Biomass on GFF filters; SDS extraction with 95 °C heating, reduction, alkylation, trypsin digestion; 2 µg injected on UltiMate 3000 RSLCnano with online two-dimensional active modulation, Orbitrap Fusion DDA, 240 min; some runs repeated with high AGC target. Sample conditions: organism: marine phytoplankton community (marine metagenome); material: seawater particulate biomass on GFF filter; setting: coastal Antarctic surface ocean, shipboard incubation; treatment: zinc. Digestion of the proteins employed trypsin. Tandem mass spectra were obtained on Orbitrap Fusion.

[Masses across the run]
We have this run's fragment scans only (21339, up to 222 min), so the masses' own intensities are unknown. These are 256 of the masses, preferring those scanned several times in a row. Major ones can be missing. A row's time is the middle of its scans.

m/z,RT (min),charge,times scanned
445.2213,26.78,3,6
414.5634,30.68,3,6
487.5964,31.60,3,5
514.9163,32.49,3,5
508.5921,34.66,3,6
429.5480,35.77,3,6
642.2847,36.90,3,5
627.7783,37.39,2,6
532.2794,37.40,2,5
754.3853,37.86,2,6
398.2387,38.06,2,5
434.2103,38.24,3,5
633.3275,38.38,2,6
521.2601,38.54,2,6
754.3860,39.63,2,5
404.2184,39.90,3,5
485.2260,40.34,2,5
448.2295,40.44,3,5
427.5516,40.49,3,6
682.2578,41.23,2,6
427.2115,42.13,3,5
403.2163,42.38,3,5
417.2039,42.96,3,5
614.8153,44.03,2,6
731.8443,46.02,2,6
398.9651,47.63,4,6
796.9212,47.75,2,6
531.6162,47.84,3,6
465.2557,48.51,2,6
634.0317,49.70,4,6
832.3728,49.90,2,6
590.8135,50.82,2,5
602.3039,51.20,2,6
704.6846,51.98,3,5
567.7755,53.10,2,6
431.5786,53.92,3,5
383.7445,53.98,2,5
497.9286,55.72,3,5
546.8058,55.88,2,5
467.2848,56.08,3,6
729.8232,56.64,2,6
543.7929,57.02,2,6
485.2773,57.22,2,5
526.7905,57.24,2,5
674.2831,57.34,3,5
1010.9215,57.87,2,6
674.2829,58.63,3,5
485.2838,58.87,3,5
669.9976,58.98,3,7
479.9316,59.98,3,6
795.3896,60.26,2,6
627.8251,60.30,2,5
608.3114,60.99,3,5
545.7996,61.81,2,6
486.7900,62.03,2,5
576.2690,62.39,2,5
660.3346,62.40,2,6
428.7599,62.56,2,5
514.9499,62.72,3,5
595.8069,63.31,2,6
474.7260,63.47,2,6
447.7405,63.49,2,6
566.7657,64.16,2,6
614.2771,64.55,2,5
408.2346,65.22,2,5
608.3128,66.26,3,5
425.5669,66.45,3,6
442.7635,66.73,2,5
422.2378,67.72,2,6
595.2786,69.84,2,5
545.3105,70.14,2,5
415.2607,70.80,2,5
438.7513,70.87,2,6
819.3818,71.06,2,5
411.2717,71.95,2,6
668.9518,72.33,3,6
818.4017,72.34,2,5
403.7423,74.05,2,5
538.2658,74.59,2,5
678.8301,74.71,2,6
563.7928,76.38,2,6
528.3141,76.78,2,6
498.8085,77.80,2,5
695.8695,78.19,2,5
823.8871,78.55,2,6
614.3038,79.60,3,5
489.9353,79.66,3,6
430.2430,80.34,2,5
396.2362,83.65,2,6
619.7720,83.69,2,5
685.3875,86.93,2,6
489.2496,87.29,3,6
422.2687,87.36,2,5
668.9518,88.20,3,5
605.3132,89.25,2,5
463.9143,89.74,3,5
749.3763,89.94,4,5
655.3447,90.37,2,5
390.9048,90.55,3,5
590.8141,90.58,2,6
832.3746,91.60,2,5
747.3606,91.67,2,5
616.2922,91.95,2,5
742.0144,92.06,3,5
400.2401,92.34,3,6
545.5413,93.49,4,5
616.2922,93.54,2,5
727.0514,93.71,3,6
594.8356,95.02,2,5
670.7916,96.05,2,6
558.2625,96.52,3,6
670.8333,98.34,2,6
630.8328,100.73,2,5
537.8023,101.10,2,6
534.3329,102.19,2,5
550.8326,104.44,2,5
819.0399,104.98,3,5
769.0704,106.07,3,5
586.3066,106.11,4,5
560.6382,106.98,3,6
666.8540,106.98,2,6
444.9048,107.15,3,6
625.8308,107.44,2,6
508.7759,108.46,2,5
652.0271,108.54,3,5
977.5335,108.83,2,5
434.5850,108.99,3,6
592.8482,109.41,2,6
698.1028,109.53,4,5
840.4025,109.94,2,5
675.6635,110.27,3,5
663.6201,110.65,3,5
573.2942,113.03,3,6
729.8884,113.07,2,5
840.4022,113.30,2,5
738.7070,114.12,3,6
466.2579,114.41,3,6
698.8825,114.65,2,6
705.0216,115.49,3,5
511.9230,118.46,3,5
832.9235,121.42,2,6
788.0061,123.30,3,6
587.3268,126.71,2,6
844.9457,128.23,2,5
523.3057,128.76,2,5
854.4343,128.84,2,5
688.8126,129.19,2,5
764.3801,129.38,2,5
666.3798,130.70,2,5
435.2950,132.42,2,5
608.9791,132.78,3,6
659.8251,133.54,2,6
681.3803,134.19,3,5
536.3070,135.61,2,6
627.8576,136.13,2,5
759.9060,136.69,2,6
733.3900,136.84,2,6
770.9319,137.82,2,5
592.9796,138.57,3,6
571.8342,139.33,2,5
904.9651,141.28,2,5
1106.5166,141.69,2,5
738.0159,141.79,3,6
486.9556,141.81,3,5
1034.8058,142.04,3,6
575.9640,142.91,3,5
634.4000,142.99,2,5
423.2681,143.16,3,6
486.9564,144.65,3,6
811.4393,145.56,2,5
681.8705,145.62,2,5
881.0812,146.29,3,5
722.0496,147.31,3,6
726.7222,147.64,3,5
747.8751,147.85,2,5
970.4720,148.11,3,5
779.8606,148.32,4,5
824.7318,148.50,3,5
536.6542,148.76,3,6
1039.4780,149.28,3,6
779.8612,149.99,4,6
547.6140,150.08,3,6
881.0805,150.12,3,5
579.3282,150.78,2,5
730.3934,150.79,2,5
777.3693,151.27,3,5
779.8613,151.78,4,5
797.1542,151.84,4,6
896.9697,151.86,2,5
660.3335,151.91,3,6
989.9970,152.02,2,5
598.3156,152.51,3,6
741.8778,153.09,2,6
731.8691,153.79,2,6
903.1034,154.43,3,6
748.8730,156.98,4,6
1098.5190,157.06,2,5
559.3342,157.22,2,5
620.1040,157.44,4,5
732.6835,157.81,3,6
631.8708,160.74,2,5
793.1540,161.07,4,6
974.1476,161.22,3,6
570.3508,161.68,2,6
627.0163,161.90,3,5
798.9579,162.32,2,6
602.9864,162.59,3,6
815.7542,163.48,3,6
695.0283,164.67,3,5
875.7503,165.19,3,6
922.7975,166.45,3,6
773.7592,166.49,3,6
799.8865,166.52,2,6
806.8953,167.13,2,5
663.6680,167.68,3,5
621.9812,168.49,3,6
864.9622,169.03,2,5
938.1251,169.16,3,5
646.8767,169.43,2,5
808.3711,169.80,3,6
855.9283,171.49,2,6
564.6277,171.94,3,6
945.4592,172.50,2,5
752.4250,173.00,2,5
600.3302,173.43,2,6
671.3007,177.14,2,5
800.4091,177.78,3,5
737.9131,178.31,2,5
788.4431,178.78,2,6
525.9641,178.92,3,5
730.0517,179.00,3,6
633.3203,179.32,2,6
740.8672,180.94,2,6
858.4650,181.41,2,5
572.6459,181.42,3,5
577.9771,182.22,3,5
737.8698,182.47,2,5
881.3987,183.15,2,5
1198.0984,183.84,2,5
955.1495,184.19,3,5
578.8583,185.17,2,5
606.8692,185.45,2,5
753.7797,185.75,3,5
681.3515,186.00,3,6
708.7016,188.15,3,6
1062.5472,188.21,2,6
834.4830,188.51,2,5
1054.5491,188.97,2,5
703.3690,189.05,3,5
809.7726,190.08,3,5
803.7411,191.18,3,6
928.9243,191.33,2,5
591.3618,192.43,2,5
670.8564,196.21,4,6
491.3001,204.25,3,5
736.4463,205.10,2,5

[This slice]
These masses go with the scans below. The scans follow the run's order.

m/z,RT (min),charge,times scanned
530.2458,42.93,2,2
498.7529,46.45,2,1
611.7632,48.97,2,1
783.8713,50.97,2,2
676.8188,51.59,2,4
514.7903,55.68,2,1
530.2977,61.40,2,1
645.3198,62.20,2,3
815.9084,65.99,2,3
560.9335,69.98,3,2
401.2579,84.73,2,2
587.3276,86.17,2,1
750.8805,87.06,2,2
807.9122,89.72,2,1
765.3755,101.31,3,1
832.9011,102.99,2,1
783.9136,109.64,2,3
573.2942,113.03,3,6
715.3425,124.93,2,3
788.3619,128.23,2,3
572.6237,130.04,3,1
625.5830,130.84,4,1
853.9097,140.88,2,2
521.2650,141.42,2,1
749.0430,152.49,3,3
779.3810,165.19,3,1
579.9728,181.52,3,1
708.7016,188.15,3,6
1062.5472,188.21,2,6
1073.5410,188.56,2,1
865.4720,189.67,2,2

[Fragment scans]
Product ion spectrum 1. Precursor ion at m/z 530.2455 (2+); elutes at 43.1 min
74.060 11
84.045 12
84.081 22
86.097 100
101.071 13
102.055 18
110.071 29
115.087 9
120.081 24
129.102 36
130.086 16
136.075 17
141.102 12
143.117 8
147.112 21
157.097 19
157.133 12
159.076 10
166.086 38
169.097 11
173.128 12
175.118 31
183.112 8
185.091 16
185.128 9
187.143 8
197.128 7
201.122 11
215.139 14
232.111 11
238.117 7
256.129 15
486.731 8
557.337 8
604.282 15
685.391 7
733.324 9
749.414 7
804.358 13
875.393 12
Match: SPAAEGEGWR
Estimated probability: 99%
Labelled peaks:
74.060 11 ?
84.045 12 imm E-H2O
84.081 22 ?
86.097 100 ?
101.071 13 ?
102.055 18 imm E
110.071 29 ?
115.087 9 ?
120.081 24 ?
129.102 36 ?
130.086 16 ?
136.075 17 ?
141.102 12 ?
143.117 8 ?
147.112 21 ?
157.097 19 a2
157.133 12 ?
159.076 10 ?
166.086 38 ?
169.097 11 ?
173.128 12 ?
175.118 31 y1
183.112 8 ?
185.091 16 b2
185.128 9 ?
187.143 8 ?
197.128 7 ?
201.122 11 ?
215.139 14 ?
232.111 11 ?
238.117 7 b3-H2O
256.129 15 b3
486.731 8 y9++
557.337 8 ?
604.282 15 y5
685.391 7 ?
733.324 9 y6
749.414 7 ?
804.358 13 y7
875.393 12 y8

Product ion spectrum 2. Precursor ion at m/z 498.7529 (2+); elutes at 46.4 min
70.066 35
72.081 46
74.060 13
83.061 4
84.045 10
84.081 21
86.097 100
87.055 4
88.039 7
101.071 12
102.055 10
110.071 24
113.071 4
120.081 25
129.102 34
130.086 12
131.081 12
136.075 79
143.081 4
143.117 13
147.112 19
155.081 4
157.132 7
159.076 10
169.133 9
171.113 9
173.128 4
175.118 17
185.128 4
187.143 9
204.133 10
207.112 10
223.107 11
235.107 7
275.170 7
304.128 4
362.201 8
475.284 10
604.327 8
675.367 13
Match: AYSAELSAGK
Estimated probability: 99%
Labelled peaks:
70.066 35 ?
72.081 46 ?
74.060 13 ?
83.061 4 ?
84.045 10 imm E-H2O
84.081 21 imm K-NH3
86.097 100 imm L/I
87.055 4 ?
88.039 7 ?
101.071 12 ?
102.055 10 imm E
110.071 24 ?
113.071 4 ?
120.081 25 ?
129.102 34 y1-H2O
130.086 12 y1-NH3
131.081 12 int SA-CO
136.075 79 imm Y
143.081 4 ?
143.117 13 ?
147.112 19 y1
155.081 4 ?
157.132 7 ?
159.076 10 int SA
169.133 9 ?
171.113 9 ?
173.128 4 ?
175.118 17 ?
185.128 4 ?
187.143 9 ?
204.133 10 y2
207.112 10 a2
223.107 11 ?
235.107 7 b2
275.170 7 y3
304.128 4 b3-H2O
362.201 8 y4
475.284 10 y5
604.327 8 y6
675.367 13 y7

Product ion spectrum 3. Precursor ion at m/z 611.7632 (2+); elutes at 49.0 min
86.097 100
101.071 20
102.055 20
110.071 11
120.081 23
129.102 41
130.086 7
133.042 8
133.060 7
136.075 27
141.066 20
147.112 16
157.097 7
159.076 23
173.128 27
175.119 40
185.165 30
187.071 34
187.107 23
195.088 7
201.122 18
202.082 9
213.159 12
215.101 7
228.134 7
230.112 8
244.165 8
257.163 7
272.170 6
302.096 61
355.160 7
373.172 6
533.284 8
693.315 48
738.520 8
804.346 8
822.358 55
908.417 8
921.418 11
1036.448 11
Match: ADDVEC(cam)C(cam)VVR
Estimated probability: 99%
Labelled peaks:
86.097 100 ?
101.071 20 ?
102.055 20 imm E
110.071 11 ?
120.081 23 ?
129.102 41 ?
130.086 7 ?
133.042 8 imm C(cam)
133.060 7 ?
136.075 27 ?
141.066 20 ?
147.112 16 ?
157.097 7 ?
159.076 23 a2
173.128 27 ?
175.119 40 y1
185.165 30 ?
187.071 34 b2
187.107 23 ?
195.088 7 ?
201.122 18 ?
202.082 9 ?
213.159 12 ?
215.101 7 ?
228.134 7 ?
230.112 8 ?
244.165 8 ?
257.163 7 y2-NH3
272.170 6 ?
302.096 61 b3
355.160 7 ?
373.172 6 ?
533.284 8 y4
693.315 48 y5
738.520 8 ?
804.346 8 y6-H2O
822.358 55 y6
908.417 8 ?
921.418 11 y7
1036.448 11 y8

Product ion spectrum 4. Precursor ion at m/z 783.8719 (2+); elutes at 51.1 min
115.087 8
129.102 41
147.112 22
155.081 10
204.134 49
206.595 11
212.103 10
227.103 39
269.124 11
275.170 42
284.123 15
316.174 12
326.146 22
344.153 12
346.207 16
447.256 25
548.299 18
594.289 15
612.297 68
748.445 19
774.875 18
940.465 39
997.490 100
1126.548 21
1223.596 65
Match: AGTGGPEGGTSFTTAAGK
Estimated probability: 99%
Labelled peaks:
115.087 8 ?
129.102 41 y1-H2O
147.112 22 y1
155.081 10 int GP
204.134 49 y2
206.595 11 ?
212.103 10 b3-H2O
227.103 39 int PE
269.124 11 b4-H2O
275.170 42 y3
284.123 15 int GPE
316.174 12 ?
326.146 22 b5-H2O
344.153 12 b5
346.207 16 y4
447.256 25 y5
548.299 18 y6
594.289 15 ?
612.297 68 y13++
748.445 19 ?
774.875 18 prec-H2O++
940.465 39 y10
997.490 100 y11
1126.548 21 y12
1223.596 65 y13

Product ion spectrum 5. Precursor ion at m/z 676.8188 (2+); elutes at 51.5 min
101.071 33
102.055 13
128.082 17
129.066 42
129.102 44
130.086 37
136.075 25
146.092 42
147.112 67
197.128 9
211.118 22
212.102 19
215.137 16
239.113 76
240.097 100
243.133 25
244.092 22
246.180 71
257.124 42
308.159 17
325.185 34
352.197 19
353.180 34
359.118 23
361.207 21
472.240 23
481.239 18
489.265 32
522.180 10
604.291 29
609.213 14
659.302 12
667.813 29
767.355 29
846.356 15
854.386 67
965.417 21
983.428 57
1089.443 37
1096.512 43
Match: QQIESYDQDVK
Estimated probability: 99%
Labelled peaks:
101.071 33 a1
102.055 13 imm E
128.082 17 ?
129.066 42 ?
129.102 44 y1-H2O
130.086 37 y1-NH3
136.075 25 imm Y
146.092 42 ?
147.112 67 y1
197.128 9 ?
211.118 22 ?
212.102 19 ?
215.137 16 int IE-CO
239.113 76 b2-H2O
240.097 100 b2-NH3
243.133 25 int IE
244.092 22 int DQ
246.180 71 y2
257.124 42 b2
308.159 17 ?
325.185 34 ?
352.197 19 b3-H2O
353.180 34 b3-NH3
359.118 23 int DQD
361.207 21 y3
472.240 23 y4-NH3
481.239 18 b4-H2O
489.265 32 y4
522.180 10 int YDQD
604.291 29 y5
609.213 14 ?
659.302 12 ?
667.813 29 prec-H2O++
767.355 29 y6
846.356 15 b7-H2O
854.386 67 y7
965.417 21 y8-H2O
983.428 57 y8
1089.443 37 b9-H2O
1096.512 43 y9

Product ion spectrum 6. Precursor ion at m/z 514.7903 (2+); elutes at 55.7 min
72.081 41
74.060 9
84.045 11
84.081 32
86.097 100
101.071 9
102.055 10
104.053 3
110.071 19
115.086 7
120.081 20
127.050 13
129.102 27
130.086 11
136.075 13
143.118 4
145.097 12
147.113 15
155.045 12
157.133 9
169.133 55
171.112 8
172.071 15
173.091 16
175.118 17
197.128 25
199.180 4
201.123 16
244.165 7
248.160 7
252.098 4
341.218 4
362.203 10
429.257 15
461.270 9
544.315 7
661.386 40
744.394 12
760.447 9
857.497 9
Match: GNPVSIVNTK
Estimated probability: 99%
Labelled peaks:
72.081 41 imm V
74.060 9 imm T
84.045 11 ?
84.081 32 imm K-NH3
86.097 100 imm L/I
101.071 9 ?
102.055 10 ?
104.053 3 ?
110.071 19 ?
115.086 7 ?
120.081 20 ?
127.050 13 ?
129.102 27 y1-H2O
130.086 11 y1-NH3
136.075 13 ?
143.118 4 ?
145.097 12 ?
147.113 15 y1
155.045 12 b2-NH3
157.133 9 ?
169.133 55 int PV-CO
171.112 8 ?
172.071 15 b2
173.091 16 ?
175.118 17 ?
197.128 25 int PV
199.180 4 ?
201.123 16 int SI
244.165 7 ?
248.160 7 y2
252.098 4 b3-NH3
341.218 4 ?
362.203 10 y3
429.257 15 y8++
461.270 9 y4
544.315 7 ?
661.386 40 y6
744.394 12 ?
760.447 9 y7
857.497 9 y8

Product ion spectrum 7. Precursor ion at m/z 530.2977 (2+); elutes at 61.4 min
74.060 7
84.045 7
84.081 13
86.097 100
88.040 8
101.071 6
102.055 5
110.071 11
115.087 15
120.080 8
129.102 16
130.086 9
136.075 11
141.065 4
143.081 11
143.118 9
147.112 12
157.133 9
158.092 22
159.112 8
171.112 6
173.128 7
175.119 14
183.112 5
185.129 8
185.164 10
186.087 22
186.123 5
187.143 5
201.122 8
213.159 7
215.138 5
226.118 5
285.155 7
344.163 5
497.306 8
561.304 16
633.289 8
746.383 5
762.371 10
Match: NAVTIPVM(ox)AK
Estimated probability: 90%
Labelled peaks:
74.060 7 imm T
84.045 7 ?
84.081 13 imm K-NH3
86.097 100 imm L/I
88.040 8 ?
101.071 6 ?
102.055 5 ?
110.071 11 ?
115.087 15 ?
120.080 8 ?
129.102 16 y1-H2O
130.086 9 y1-NH3
136.075 11 ?
141.065 4 ?
143.081 11 ?
143.118 9 int AV-CO
147.112 12 y1
157.133 9 ?
158.092 22 a2
159.112 8 ?
171.112 6 int AV
173.128 7 ?
175.119 14 ?
183.112 5 ?
185.129 8 ?
185.164 10 ?
186.087 22 b2
186.123 5 ?
187.143 5 int TI-CO
201.122 8 y2-NH3
213.159 7 ?
215.138 5 int TI
226.118 5 ?
285.155 7 b3
344.163 5 int PVM(ox)
497.306 8 y5-CH4SO
561.304 16 y5
633.289 8 ?
746.383 5 ?
762.371 10 ?

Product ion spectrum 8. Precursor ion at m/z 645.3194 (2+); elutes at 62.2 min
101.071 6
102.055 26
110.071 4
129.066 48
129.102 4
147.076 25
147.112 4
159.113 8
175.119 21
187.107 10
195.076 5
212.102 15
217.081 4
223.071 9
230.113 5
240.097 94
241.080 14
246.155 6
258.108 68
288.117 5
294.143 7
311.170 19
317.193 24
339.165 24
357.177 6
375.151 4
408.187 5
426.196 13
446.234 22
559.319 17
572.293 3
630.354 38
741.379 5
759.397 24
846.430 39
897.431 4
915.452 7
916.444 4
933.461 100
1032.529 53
Match: no reliable match

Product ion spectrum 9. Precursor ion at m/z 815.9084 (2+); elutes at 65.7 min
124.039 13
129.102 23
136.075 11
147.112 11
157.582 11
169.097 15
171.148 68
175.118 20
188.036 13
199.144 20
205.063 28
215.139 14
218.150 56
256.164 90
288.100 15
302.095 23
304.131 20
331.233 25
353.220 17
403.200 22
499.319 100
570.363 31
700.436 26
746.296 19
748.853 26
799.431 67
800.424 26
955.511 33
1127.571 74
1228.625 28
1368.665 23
Match: VVGM(ox)TGDGVNDAPALAK
Estimated probability: 99%
Labelled peaks:
124.039 13 ?
129.102 23 y1-H2O
136.075 11 ?
147.112 11 y1
157.582 11 ?
169.097 15 int AP
171.148 68 a2
175.118 20 ?
188.036 13 ?
199.144 20 b2
205.063 28 int GM(ox)
215.139 14 ?
218.150 56 y2
256.164 90 b3
288.100 15 ?
302.095 23 ?
304.131 20 int VGM(ox)
331.233 25 y3
353.220 17 int APAL
403.200 22 b4
499.319 100 y5
570.363 31 y6
700.436 26 ?
746.296 19 ?
748.853 26 ?
799.431 67 y8
800.424 26 ?
955.511 33 y10
1127.571 74 y12
1228.625 28 y13
1368.665 23 y15-CH4SO

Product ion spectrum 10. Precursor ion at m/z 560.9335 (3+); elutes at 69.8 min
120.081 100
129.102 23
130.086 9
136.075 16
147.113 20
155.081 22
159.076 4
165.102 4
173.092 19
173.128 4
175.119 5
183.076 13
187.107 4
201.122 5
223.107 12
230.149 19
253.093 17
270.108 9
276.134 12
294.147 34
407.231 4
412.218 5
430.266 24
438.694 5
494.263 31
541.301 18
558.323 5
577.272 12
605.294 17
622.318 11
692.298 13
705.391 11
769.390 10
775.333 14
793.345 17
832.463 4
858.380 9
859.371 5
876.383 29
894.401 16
Match: EASGIHDTTFQSIM(ox)K
Estimated probability: 90%
Labelled peaks:
120.081 100 imm F
129.102 23 y1-H2O
130.086 9 y1-NH3
136.075 16 ?
147.113 20 y1
155.081 22 ?
159.076 4 int AS
165.102 4 ?
173.092 19 a2
173.128 4 int SI-CO
175.119 5 ?
183.076 13 b2-H2O
187.107 4 ?
201.122 5 int SI
223.107 12 ?
230.149 19 y2-CH4SO
253.093 17 int HD
270.108 9 b3-H2O
276.134 12 int FQ
294.147 34 y2
407.231 4 y3
412.218 5 ?
430.266 24 y4-CH4SO
438.694 5 ?
494.263 31 y4
541.301 18 ?
558.323 5 y5-CH4SO
577.272 12 b6-H2O
605.294 17 y5-NH3
622.318 11 y5
692.298 13 b7-H2O
705.391 11 y6-CH4SO
769.390 10 y6
775.333 14 ?
793.345 17 b8-H2O
832.463 4 ?
858.380 9 ?
859.371 5 ?
876.383 29 ?
894.401 16 b9-H2O

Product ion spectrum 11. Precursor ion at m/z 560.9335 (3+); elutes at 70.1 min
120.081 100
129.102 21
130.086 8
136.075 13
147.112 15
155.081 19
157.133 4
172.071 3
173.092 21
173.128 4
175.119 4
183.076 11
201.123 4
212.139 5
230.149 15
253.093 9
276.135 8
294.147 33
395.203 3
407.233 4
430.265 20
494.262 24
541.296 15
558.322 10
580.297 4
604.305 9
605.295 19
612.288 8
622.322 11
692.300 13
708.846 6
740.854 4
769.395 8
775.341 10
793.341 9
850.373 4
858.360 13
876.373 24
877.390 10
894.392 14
Same precursor as scan 10 and at about the same time. Recurring here: that scan's y1, y2, y3, y4, y5 and y6.
Match: EASGIHDTTFQSIM(ox)K
Estimated probability: 99%
Labelled peaks:
120.081 100 imm F
129.102 21 y1-H2O
130.086 8 y1-NH3
136.075 13 ?
147.112 15 y1
155.081 19 ?
157.133 4 ?
172.071 3 ?
173.092 21 a2
173.128 4 int SI-CO
175.119 4 ?
183.076 11 b2-H2O
201.123 4 int SI
212.139 5 ?
230.149 15 y2-CH4SO
253.093 9 int HD
276.135 8 y2-H2O
294.147 33 y2
395.203 3 int SGIH
407.233 4 y3
430.265 20 y4-CH4SO
494.262 24 y4
541.296 15 ?
558.322 10 y5-CH4SO
580.297 4 ?
604.305 9 y5-H2O
605.295 19 y5-NH3
612.288 8 y10++
622.322 11 y5
692.300 13 b7-H2O
708.846 6 ?
740.854 4 y13++
769.395 8 y6
775.341 10 ?
793.341 9 b8-H2O
850.373 4 ?
858.360 13 ?
876.373 24 ?
877.390 10 ?
894.392 14 b9-H2O

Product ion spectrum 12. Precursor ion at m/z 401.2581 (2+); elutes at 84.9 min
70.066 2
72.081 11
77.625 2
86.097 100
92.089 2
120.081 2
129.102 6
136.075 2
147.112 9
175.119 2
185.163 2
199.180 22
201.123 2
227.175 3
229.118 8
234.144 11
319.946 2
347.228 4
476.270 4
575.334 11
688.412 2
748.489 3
Match: unassigned

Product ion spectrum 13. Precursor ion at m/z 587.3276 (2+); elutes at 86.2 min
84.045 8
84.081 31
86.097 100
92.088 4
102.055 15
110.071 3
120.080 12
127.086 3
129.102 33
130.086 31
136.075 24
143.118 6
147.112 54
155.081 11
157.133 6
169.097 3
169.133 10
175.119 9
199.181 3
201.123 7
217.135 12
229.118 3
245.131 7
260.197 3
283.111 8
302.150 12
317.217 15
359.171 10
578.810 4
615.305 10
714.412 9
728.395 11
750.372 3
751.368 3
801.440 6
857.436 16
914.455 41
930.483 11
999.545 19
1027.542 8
Match: no peptide assigned

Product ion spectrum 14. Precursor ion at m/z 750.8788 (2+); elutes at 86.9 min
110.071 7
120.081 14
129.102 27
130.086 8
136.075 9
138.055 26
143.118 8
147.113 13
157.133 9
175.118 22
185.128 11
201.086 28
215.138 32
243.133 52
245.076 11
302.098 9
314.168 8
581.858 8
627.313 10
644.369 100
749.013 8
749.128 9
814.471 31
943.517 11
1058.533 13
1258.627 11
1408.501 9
Match: LEAEDEGIPSTAIR
Estimated probability: 99%
Labelled peaks:
110.071 7 ?
120.081 14 ?
129.102 27 ?
130.086 8 ?
136.075 9 ?
138.055 26 ?
143.118 8 ?
147.113 13 ?
157.133 9 int AI-CO
175.118 22 y1
185.128 11 int AI
201.086 28 int EA
215.138 32 a2
243.133 52 b2
245.076 11 int ED
302.098 9 int DEG
314.168 8 b3
581.858 8 ?
627.313 10 ?
644.369 100 y6
749.013 8 ?
749.128 9 ?
814.471 31 y8
943.517 11 y9
1058.533 13 y10
1258.627 11 y12
1408.501 9 ?

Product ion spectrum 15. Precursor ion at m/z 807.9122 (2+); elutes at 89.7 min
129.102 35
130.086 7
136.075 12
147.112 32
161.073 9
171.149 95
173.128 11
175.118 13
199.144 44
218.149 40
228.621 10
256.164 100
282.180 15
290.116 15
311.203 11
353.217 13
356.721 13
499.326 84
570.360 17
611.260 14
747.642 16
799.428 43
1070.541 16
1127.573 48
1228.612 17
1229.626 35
Against scan 9, this peptide measures about 15.99 Da lighter. The peaks in common include that scan's b3, y1, y2, y5, y6, y8, y12 and y13.
Match: VVGMTGDGVNDAPALAK
Estimated probability: 99%
Labelled peaks:
129.102 35 y1-H2O
130.086 7 y1-NH3
136.075 12 ?
147.112 32 y1
161.073 9 ?
171.149 95 a2
173.128 11 ?
175.118 13 ?
199.144 44 b2
218.149 40 y2
228.621 10 ?
256.164 100 b3
282.180 15 int PAL
290.116 15 int GMT
311.203 11 ?
353.217 13 int APAL
356.721 13 ?
499.326 84 y5
570.360 17 y6
611.260 14 ?
747.642 16 ?
799.428 43 y8
1070.541 16 y11
1127.573 48 y12
1228.612 17 y13
1229.626 35 ?

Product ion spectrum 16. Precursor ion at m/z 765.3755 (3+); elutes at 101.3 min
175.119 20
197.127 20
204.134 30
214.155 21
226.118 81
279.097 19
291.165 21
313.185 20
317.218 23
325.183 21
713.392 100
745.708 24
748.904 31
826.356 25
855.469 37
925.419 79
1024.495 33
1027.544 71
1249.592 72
Match: QLATQLNM(ox)QPQVVNEYESGK selected as M+1
Estimated probability: 85%
Lower-ranked matches: other 15%
Labelled peaks:
175.119 20 ?
197.127 20 ?
204.134 30 y2
214.155 21 a2
226.118 81 int QP
279.097 19 ?
291.165 21 y3
313.185 20 b3
317.218 23 ?
325.183 21 int PQV
713.392 100 ?
745.708 24 ?
748.904 31 ?
826.356 25 y7
855.469 37 ?
925.419 79 y8
1024.495 33 y9
1027.544 71 ?
1249.592 72 y11

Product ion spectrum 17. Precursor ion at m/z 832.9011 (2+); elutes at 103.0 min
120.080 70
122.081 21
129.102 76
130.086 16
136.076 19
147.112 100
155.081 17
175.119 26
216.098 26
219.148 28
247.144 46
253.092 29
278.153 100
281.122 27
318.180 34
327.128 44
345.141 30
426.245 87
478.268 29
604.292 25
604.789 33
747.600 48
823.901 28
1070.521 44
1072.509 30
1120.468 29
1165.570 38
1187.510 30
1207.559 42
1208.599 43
Compared with scan 10, this peptide measures about 15.99 Da lighter. Recurring here: that scan's y1. Shifted by that mass: that scan's y2 to 278.153, y4 to 478.268.
Match: EASGIHDTTFQSIMK
Estimated probability: 90%
Labelled peaks:
120.080 70 imm F
122.081 21 ?
129.102 76 y1-H2O
130.086 16 y1-NH3
136.076 19 ?
147.112 100 y1
155.081 17 ?
175.119 26 ?
216.098 26 int QS
219.148 28 ?
247.144 46 ?
253.092 29 int HD
278.153 100 y2
281.122 27 ?
318.180 34 ?
327.128 44 b4-H2O
345.141 30 b4
426.245 87 ?
478.268 29 y4
604.292 25 y10++
604.789 33 y10++ 13C
747.600 48 ?
823.901 28 prec-H2O++
1070.521 44 y9
1072.509 30 ?
1120.468 29 ?
1165.570 38 ?
1187.510 30 b11
1207.559 42 y10
1208.599 43 ?

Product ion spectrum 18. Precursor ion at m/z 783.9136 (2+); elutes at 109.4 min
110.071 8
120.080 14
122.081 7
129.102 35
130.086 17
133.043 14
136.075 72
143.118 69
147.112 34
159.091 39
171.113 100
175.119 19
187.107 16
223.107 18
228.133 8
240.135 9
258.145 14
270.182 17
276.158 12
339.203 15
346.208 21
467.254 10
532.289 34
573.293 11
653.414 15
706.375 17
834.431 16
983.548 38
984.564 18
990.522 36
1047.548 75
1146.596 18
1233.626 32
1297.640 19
Match: no reliable match

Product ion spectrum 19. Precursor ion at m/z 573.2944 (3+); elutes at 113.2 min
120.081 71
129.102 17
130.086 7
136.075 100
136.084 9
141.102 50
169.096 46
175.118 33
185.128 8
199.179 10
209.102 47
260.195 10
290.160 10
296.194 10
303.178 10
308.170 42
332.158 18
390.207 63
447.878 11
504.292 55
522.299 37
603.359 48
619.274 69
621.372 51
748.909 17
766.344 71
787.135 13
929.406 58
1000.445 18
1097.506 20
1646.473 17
Match: HAVITVPAYFNDSQR
Estimated probability: 99%
Labelled peaks:
120.081 71 imm F
129.102 17 ?
130.086 7 ?
136.075 100 imm Y
136.084 9 ?
141.102 50 int PA-CO
169.096 46 int PA
175.118 33 y1
185.128 8 ?
199.179 10 ?
209.102 47 b2
260.195 10 ?
290.160 10 b3-H2O
296.194 10 ?
303.178 10 y2
308.170 42 b3
332.158 18 int PAY
390.207 63 y3
447.878 11 ?
504.292 55 b5-H2O
522.299 37 b5
603.359 48 b6-H2O
619.274 69 y5
621.372 51 b6
748.909 17 ?
766.344 71 y6
787.135 13 ?
929.406 58 y7
1000.445 18 y8
1097.506 20 y9
1646.473 17 ?

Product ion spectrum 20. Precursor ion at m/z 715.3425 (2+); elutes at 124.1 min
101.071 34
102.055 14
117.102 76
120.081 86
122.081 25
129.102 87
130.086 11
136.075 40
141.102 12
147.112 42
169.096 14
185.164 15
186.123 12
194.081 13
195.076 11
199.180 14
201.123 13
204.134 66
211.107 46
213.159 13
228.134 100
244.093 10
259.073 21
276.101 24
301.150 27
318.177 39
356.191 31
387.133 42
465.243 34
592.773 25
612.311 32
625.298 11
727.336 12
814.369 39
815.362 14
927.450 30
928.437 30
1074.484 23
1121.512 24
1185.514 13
Match: VQQMISDYFNGK
Estimated probability: 99%
Labelled peaks:
101.071 34 imm Q
102.055 14 ?
117.102 76 ?
120.081 86 imm F
122.081 25 ?
129.102 87 y1-H2O
130.086 11 y1-NH3
136.075 40 imm Y
141.102 12 ?
147.112 42 y1
169.096 14 ?
185.164 15 ?
186.123 12 y2-H2O
194.081 13 ?
195.076 11 ?
199.180 14 ?
201.123 13 int IS
204.134 66 y2
211.107 46 b2-NH3
213.159 13 ?
228.134 100 b2
244.093 10 ?
259.073 21 ?
276.101 24 ?
301.150 27 y3-NH3
318.177 39 y3
356.191 31 b3
387.133 42 ?
465.243 34 y4
592.773 25 y10-H2O++
612.311 32 ?
625.298 11 ?
727.336 12 ?
814.369 39 ?
815.362 14 ?
927.450 30 ?
928.437 30 ?
1074.484 23 y9
1121.512 24 ?
1185.514 13 y10-NH3

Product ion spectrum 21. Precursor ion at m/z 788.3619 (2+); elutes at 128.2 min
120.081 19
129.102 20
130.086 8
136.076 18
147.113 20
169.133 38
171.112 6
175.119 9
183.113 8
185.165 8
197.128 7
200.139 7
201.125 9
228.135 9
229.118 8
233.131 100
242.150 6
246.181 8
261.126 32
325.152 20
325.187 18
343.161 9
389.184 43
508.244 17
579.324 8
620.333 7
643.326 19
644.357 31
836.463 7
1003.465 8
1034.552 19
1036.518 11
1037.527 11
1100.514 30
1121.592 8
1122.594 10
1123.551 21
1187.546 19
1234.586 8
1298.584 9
Match: M(ox)IQSPNSFFM(ox)DVK
Estimated probability: 99%
Labelled peaks:
120.081 19 imm F
129.102 20 y1-H2O
130.086 8 y1-NH3
136.076 18 ?
147.113 20 y1
169.133 38 ?
171.112 6 ?
175.119 9 ?
183.113 8 ?
185.165 8 ?
197.128 7 b2-CH4SO
200.139 7 ?
201.125 9 ?
228.135 9 ?
229.118 8 ?
233.131 100 a2
242.150 6 int IQ
246.181 8 y2
261.126 32 b2
325.152 20 ?
325.187 18 b3-CH4SO
343.161 9 ?
389.184 43 b3
508.244 17 y4
579.324 8 ?
620.333 7 ?
643.326 19 ?
644.357 31 ?
836.463 7 ?
1003.465 8 y8
1034.552 19 ?
1036.518 11 ?
1037.527 11 ?
1100.514 30 y9
1121.592 8 ?
1122.594 10 ?
1123.551 21 ?
1187.546 19 y10
1234.586 8 ?
1298.584 9 y11-NH3

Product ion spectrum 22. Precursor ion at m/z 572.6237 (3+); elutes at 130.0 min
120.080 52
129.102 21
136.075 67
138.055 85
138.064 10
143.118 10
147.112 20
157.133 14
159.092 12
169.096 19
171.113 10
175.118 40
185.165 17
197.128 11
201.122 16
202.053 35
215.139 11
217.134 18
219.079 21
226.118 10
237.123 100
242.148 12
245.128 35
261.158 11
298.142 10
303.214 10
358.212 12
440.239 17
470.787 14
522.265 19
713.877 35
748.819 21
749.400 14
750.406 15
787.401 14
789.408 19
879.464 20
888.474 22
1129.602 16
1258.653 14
Match: AM(ox)APAEQLVEEVEKR
Estimated probability: 99%
Labelled peaks:
120.080 52 ?
129.102 21 ?
136.075 67 ?
138.055 85 ?
138.064 10 ?
143.118 10 ?
147.112 20 ?
157.133 14 ?
159.092 12 ?
169.096 19 ?
171.113 10 ?
175.118 40 y1
185.165 17 ?
197.128 11 ?
201.122 16 ?
202.053 35 ?
215.139 11 ?
217.134 18 ?
219.079 21 b2
226.118 10 b3-CH4SO
237.123 100 ?
242.148 12 ?
245.128 35 ?
261.158 11 ?
298.142 10 ?
303.214 10 y2
358.212 12 ?
440.239 17 ?
470.787 14 ?
522.265 19 ?
713.877 35 y12++
748.819 21 ?
749.400 14 y13++
750.406 15 ?
787.401 14 ?
789.408 19 y6
879.464 20 ?
888.474 22 y7
1129.602 16 y9
1258.653 14 y10

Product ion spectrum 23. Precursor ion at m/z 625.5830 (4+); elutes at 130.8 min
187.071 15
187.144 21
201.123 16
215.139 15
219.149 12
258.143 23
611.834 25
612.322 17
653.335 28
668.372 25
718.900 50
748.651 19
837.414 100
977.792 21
Match: DAPPPELETITLGSLKP(ox)APGSHQK
Estimated probability: 25%
Lower-ranked matches: DAPPPELETITLGSLKPAP(ox)GSHQK 15%; other 60%
The site of the modification is ambiguous.
Labelled peaks, assuming the first:
187.071 15 b2
187.144 21 int TI-CO
201.123 16 int SL
215.139 15 int TI
219.149 12 ?
258.143 23 y2-NH3
611.834 25 y12++
612.322 17 ?
653.335 28 y6
668.372 25 y13++
718.900 50 y14++
748.651 19 ?
837.414 100 y8
977.792 21 ?

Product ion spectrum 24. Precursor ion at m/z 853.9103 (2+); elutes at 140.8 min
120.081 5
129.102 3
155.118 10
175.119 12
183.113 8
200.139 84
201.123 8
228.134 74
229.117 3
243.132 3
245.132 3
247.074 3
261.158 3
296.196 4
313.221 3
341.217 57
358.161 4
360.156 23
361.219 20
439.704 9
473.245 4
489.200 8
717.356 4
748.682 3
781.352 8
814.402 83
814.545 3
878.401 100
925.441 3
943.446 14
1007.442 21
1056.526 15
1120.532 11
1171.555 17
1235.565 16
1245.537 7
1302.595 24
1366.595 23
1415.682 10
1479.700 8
Match: NILMDLEPGTM(ox)DSVR
Estimated probability: 99%
Labelled peaks:
120.081 5 ?
129.102 3 ?
155.118 10 ?
175.119 12 y1
183.113 8 ?
200.139 84 a2
201.123 8 int DL-CO
228.134 74 b2
229.117 3 int DL
243.132 3 int LE
245.132 3 int LM
247.074 3 int MD
261.158 3 ?
296.196 4 ?
313.221 3 a3
341.217 57 b3
358.161 4 int DLE
360.156 23 int LMD
361.219 20 y3
439.704 9 y8++
473.245 4 int ILMD
489.200 8 int MDLE
717.356 4 y7-CH4SO
748.682 3 ?
781.352 8 y7
814.402 83 y8-CH4SO
814.545 3 ?
878.401 100 y8
925.441 3 ?
943.446 14 y9-CH4SO
1007.442 21 y9
1056.526 15 y10-CH4SO
1120.532 11 y10
1171.555 17 y11-CH4SO
1235.565 16 y11
1245.537 7 ?
1302.595 24 y12-CH4SO
1366.595 23 y12
1415.682 10 y13-CH4SO
1479.700 8 y13

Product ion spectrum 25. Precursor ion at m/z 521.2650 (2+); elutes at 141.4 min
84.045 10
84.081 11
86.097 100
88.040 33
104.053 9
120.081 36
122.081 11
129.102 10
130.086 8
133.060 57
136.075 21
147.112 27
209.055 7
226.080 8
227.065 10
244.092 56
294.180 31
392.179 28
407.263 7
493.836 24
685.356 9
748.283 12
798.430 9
Match: DQIYDIFK
Estimated probability: 95%
Labelled peaks:
84.045 10 imm Q-NH3
84.081 11 imm K-NH3
86.097 100 imm L/I
88.040 33 a1
104.053 9 ?
120.081 36 imm F
122.081 11 ?
129.102 10 y1-H2O
130.086 8 y1-NH3
133.060 57 ?
136.075 21 imm Y
147.112 27 y1
209.055 7 ?
226.080 8 b2-H2O
227.065 10 b2-NH3
244.092 56 b2
294.180 31 y2
392.179 28 int IYD
407.263 7 y3
493.836 24 ?
685.356 9 y5
748.283 12 ?
798.430 9 y6

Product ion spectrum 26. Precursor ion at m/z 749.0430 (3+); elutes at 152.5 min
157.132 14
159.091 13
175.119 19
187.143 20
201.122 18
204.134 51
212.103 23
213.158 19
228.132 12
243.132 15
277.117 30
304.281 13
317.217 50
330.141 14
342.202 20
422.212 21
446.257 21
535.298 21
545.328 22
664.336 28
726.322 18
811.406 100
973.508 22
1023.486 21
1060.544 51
Match: IGNHIEFPNYSADELVEIGK
Estimated probability: 99%
Labelled peaks:
157.132 14 ?
159.091 13 ?
175.119 19 ?
187.143 20 ?
201.122 18 ?
204.134 51 y2
212.103 23 int PN
213.158 19 int LV
228.132 12 ?
243.132 15 int IE
277.117 30 int EF
304.281 13 ?
317.217 50 y3
330.141 14 ?
342.202 20 int ELV
422.212 21 b4
446.257 21 y4
535.298 21 b5
545.328 22 y5
664.336 28 b6
726.322 18 ?
811.406 100 b7
973.508 22 y9
1023.486 21 ?
1060.544 51 y10

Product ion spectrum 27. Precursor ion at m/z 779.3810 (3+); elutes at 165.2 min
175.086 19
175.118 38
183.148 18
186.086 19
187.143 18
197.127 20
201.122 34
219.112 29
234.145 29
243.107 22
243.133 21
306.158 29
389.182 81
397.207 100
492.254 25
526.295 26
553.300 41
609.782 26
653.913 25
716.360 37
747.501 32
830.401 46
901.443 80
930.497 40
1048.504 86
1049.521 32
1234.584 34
Match: IGINQPYQSTWFANYGVYSK
Estimated probability: 90%
Labelled peaks:
175.086 19 ?
175.118 38 ?
183.148 18 ?
186.086 19 int AN
187.143 18 ?
197.127 20 ?
201.122 34 ?
219.112 29 int FA
234.145 29 y2
243.107 22 int NQ
243.133 21 ?
306.158 29 ?
389.182 81 int QPY
397.207 100 y3
492.254 25 ?
526.295 26 b5
553.300 41 y5
609.782 26 ?
653.913 25 ?
716.360 37 y6
747.501 32 ?
830.401 46 y7
901.443 80 y8
930.497 40 ?
1048.504 86 y9
1049.521 32 ?
1234.584 34 y10

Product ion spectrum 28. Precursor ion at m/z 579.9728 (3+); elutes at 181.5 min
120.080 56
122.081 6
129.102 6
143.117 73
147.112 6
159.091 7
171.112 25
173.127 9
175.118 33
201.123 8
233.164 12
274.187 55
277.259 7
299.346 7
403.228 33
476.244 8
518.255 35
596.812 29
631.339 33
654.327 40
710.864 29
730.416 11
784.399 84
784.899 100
Match: AVFLDLEPTVIDEVR with a sodium ion in place of a proton (+21.982 Da) (unlocalised)
Estimated probability: 90%
Labelled peaks:
120.080 56 imm F
122.081 6 ?
129.102 6 ?
143.117 73 a2
147.112 6 ?
159.091 7 ?
171.112 25 b2
173.127 9 int TV-CO
175.118 33 y1
201.123 8 int TV
233.164 12 ?
274.187 55 y2
277.259 7 ?
299.346 7 ?
403.228 33 y3
476.244 8 ?
518.255 35 y4
596.812 29 y10++
631.339 33 y5
654.327 40 y11++
710.864 29 y12++
730.416 11 y6
784.399 84 y13++
784.899 100 y13++ 13C

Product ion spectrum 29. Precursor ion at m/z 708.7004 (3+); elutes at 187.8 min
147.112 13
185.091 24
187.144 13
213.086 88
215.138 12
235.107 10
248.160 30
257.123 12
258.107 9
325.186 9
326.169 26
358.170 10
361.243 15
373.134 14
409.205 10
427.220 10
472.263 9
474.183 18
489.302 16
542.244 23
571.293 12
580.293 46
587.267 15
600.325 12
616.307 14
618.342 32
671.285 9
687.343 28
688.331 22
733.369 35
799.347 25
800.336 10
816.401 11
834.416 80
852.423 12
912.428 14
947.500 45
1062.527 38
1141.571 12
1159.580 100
Match: LTQGAFSFLPDLTDEQITK
Estimated probability: 99%
Labelled peaks:
147.112 13 y1
185.091 24 int PD-CO
187.144 13 a2
213.086 88 int PD
215.138 12 b2
235.107 10 int FS
248.160 30 y2
257.123 12 int QGA
258.107 9 int EQ
325.186 9 b3-H2O
326.169 26 b3-NH3
358.170 10 int TQGA
361.243 15 y3
373.134 14 int DEQ
409.205 10 ?
427.220 10 int PDLT
472.263 9 ?
474.183 18 int TDEQ
489.302 16 y4
542.244 23 int PDLTD
571.293 12 y10-H2O++
580.293 46 y10++
587.267 15 ?
600.325 12 ?
616.307 14 ?
618.342 32 y5
671.285 9 int PDLTDE
687.343 28 b7-H2O
688.331 22 b7-NH3
733.369 35 y6
799.347 25 ?
800.336 10 ?
816.401 11 y7-H2O
834.416 80 y7
852.423 12 b8
912.428 14 ?
947.500 45 y8
1062.527 38 y9
1141.571 12 y10-H2O
1159.580 100 y10

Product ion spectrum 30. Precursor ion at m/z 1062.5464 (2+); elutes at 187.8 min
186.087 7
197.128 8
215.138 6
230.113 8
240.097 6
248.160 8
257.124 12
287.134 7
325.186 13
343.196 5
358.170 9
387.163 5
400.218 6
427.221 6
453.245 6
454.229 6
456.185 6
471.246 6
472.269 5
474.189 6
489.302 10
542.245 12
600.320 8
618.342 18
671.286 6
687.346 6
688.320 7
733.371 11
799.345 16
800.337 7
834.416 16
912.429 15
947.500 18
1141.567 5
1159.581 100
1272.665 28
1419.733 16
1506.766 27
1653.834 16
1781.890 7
The same neutral mass as scan 29, at another charge and at about the same time. The peaks in common include that scan's b2, y2, y4, y5, y6, y7, y8 and y10.
Match: LTQGAFSFLPDLTDEQITK
Estimated probability: 99%
Labelled peaks:
186.087 7 int QG
197.128 8 b2-H2O
215.138 6 b2
230.113 8 int TQ
240.097 6 ?
248.160 8 y2
257.124 12 int QGA
287.134 7 int TQG
325.186 13 b3-H2O
343.196 5 b3
358.170 9 int TQGA
387.163 5 ?
400.218 6 b4
427.221 6 int PDLT
453.245 6 b5-H2O
454.229 6 b5-NH3
456.185 6 ?
471.246 6 ?
472.269 5 ?
474.189 6 ?
489.302 10 y4
542.245 12 int PDLTD
600.320 8 ?
618.342 18 y5
671.286 6 int PDLTDE
687.346 6 b7-H2O
688.320 7 ?
733.371 11 y6
799.345 16 ?
800.337 7 ?
834.416 16 y7
912.429 15 ?
947.500 18 y8
1141.567 5 y10-H2O
1159.581 100 y10
1272.665 28 y11
1419.733 16 y12
1506.766 27 ?
1653.834 16 y14
1781.890 7 y16

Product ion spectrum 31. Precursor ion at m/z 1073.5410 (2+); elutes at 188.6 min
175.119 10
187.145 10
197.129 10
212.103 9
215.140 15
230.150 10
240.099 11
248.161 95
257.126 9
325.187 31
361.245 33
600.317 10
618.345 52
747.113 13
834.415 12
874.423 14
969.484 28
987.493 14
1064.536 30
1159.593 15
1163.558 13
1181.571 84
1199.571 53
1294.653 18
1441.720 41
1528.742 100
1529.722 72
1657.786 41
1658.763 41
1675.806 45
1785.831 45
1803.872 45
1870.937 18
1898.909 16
Match: no peptide assigned

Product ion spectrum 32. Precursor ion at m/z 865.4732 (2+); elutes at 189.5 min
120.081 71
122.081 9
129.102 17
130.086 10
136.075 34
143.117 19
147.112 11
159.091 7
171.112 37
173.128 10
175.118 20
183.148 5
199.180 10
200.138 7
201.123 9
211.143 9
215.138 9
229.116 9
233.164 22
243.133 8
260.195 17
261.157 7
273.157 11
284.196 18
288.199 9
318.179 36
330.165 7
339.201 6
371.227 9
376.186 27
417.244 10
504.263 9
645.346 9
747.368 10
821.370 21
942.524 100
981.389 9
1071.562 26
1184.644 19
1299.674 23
Match: AVFLDLEPTVIDE(me)VR
Estimated probability: 75%
Lower-ranked matches: other 25%
Labelled peaks:
120.081 71 imm F
122.081 9 ?
129.102 17 ?
130.086 10 ?
136.075 34 ?
143.117 19 a2
147.112 11 ?
159.091 7 ?
171.112 37 b2
173.128 10 int TV-CO
175.118 20 y1
183.148 5 ?
199.180 10 ?
200.138 7 ?
201.123 9 int TV
211.143 9 ?
215.138 9 int LE-CO
229.116 9 int LD
233.164 22 int FL-CO
243.133 8 int LE
260.195 17 ?
261.157 7 int FL
273.157 11 ?
284.196 18 ?
288.199 9 ?
318.179 36 b3
330.165 7 ?
339.201 6 ?
371.227 9 ?
376.186 27 int FLD
417.244 10 y3
504.263 9 ?
645.346 9 ?
747.368 10 ?
821.370 21 ?
942.524 100 y8
981.389 9 ?
1071.562 26 y9
1184.644 19 y10
1299.674 23 y11

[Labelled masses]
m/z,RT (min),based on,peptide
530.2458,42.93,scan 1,SPAAEGEGWR
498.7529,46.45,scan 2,AYSAELSAGK
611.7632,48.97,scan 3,ADDVEC(cam)C(cam)VVR
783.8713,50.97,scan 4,AGTGGPEGGTSFTTAAGK
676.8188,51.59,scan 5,QQIESYDQDVK
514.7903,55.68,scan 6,GNPVSIVNTK
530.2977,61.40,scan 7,NAVTIPVM(ox)AK
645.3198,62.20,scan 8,unlabelled
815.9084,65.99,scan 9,VVGM(ox)TGDGVNDAPALAK
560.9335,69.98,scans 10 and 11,EASGIHDTTFQSIM(ox)K
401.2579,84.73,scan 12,unlabelled
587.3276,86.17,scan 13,unlabelled
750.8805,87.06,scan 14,LEAEDEGIPSTAIR
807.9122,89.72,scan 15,VVGMTGDGVNDAPALAK
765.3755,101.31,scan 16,QLATQLNM(ox)QPQVVNEYESGK selected as M+1
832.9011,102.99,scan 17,EASGIHDTTFQSIMK
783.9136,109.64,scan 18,unlabelled
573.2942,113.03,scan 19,HAVITVPAYFNDSQR
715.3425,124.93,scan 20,VQQMISDYFNGK
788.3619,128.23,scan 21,M(ox)IQSPNSFFM(ox)DVK
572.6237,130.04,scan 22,AM(ox)APAEQLVEEVEKR
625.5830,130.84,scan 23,DAPPPELETITLGSLKP(ox)APGSHQK (only a guess)
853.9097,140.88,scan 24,NILMDLEPGTM(ox)DSVR
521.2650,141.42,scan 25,DQIYDIFK
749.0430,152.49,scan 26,IGNHIEFPNYSADELVEIGK
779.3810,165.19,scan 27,IGINQPYQSTWFANYGVYSK
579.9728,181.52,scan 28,AVFLDLEPTVIDEVR + a sodium ion in place of a proton (+21.982 Da) (site open)
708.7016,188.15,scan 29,LTQGAFSFLPDLTDEQITK
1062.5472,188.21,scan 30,LTQGAFSFLPDLTDEQITK
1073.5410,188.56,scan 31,unlabelled
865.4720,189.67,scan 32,AVFLDLEPTVIDE(me)VR (uncertain)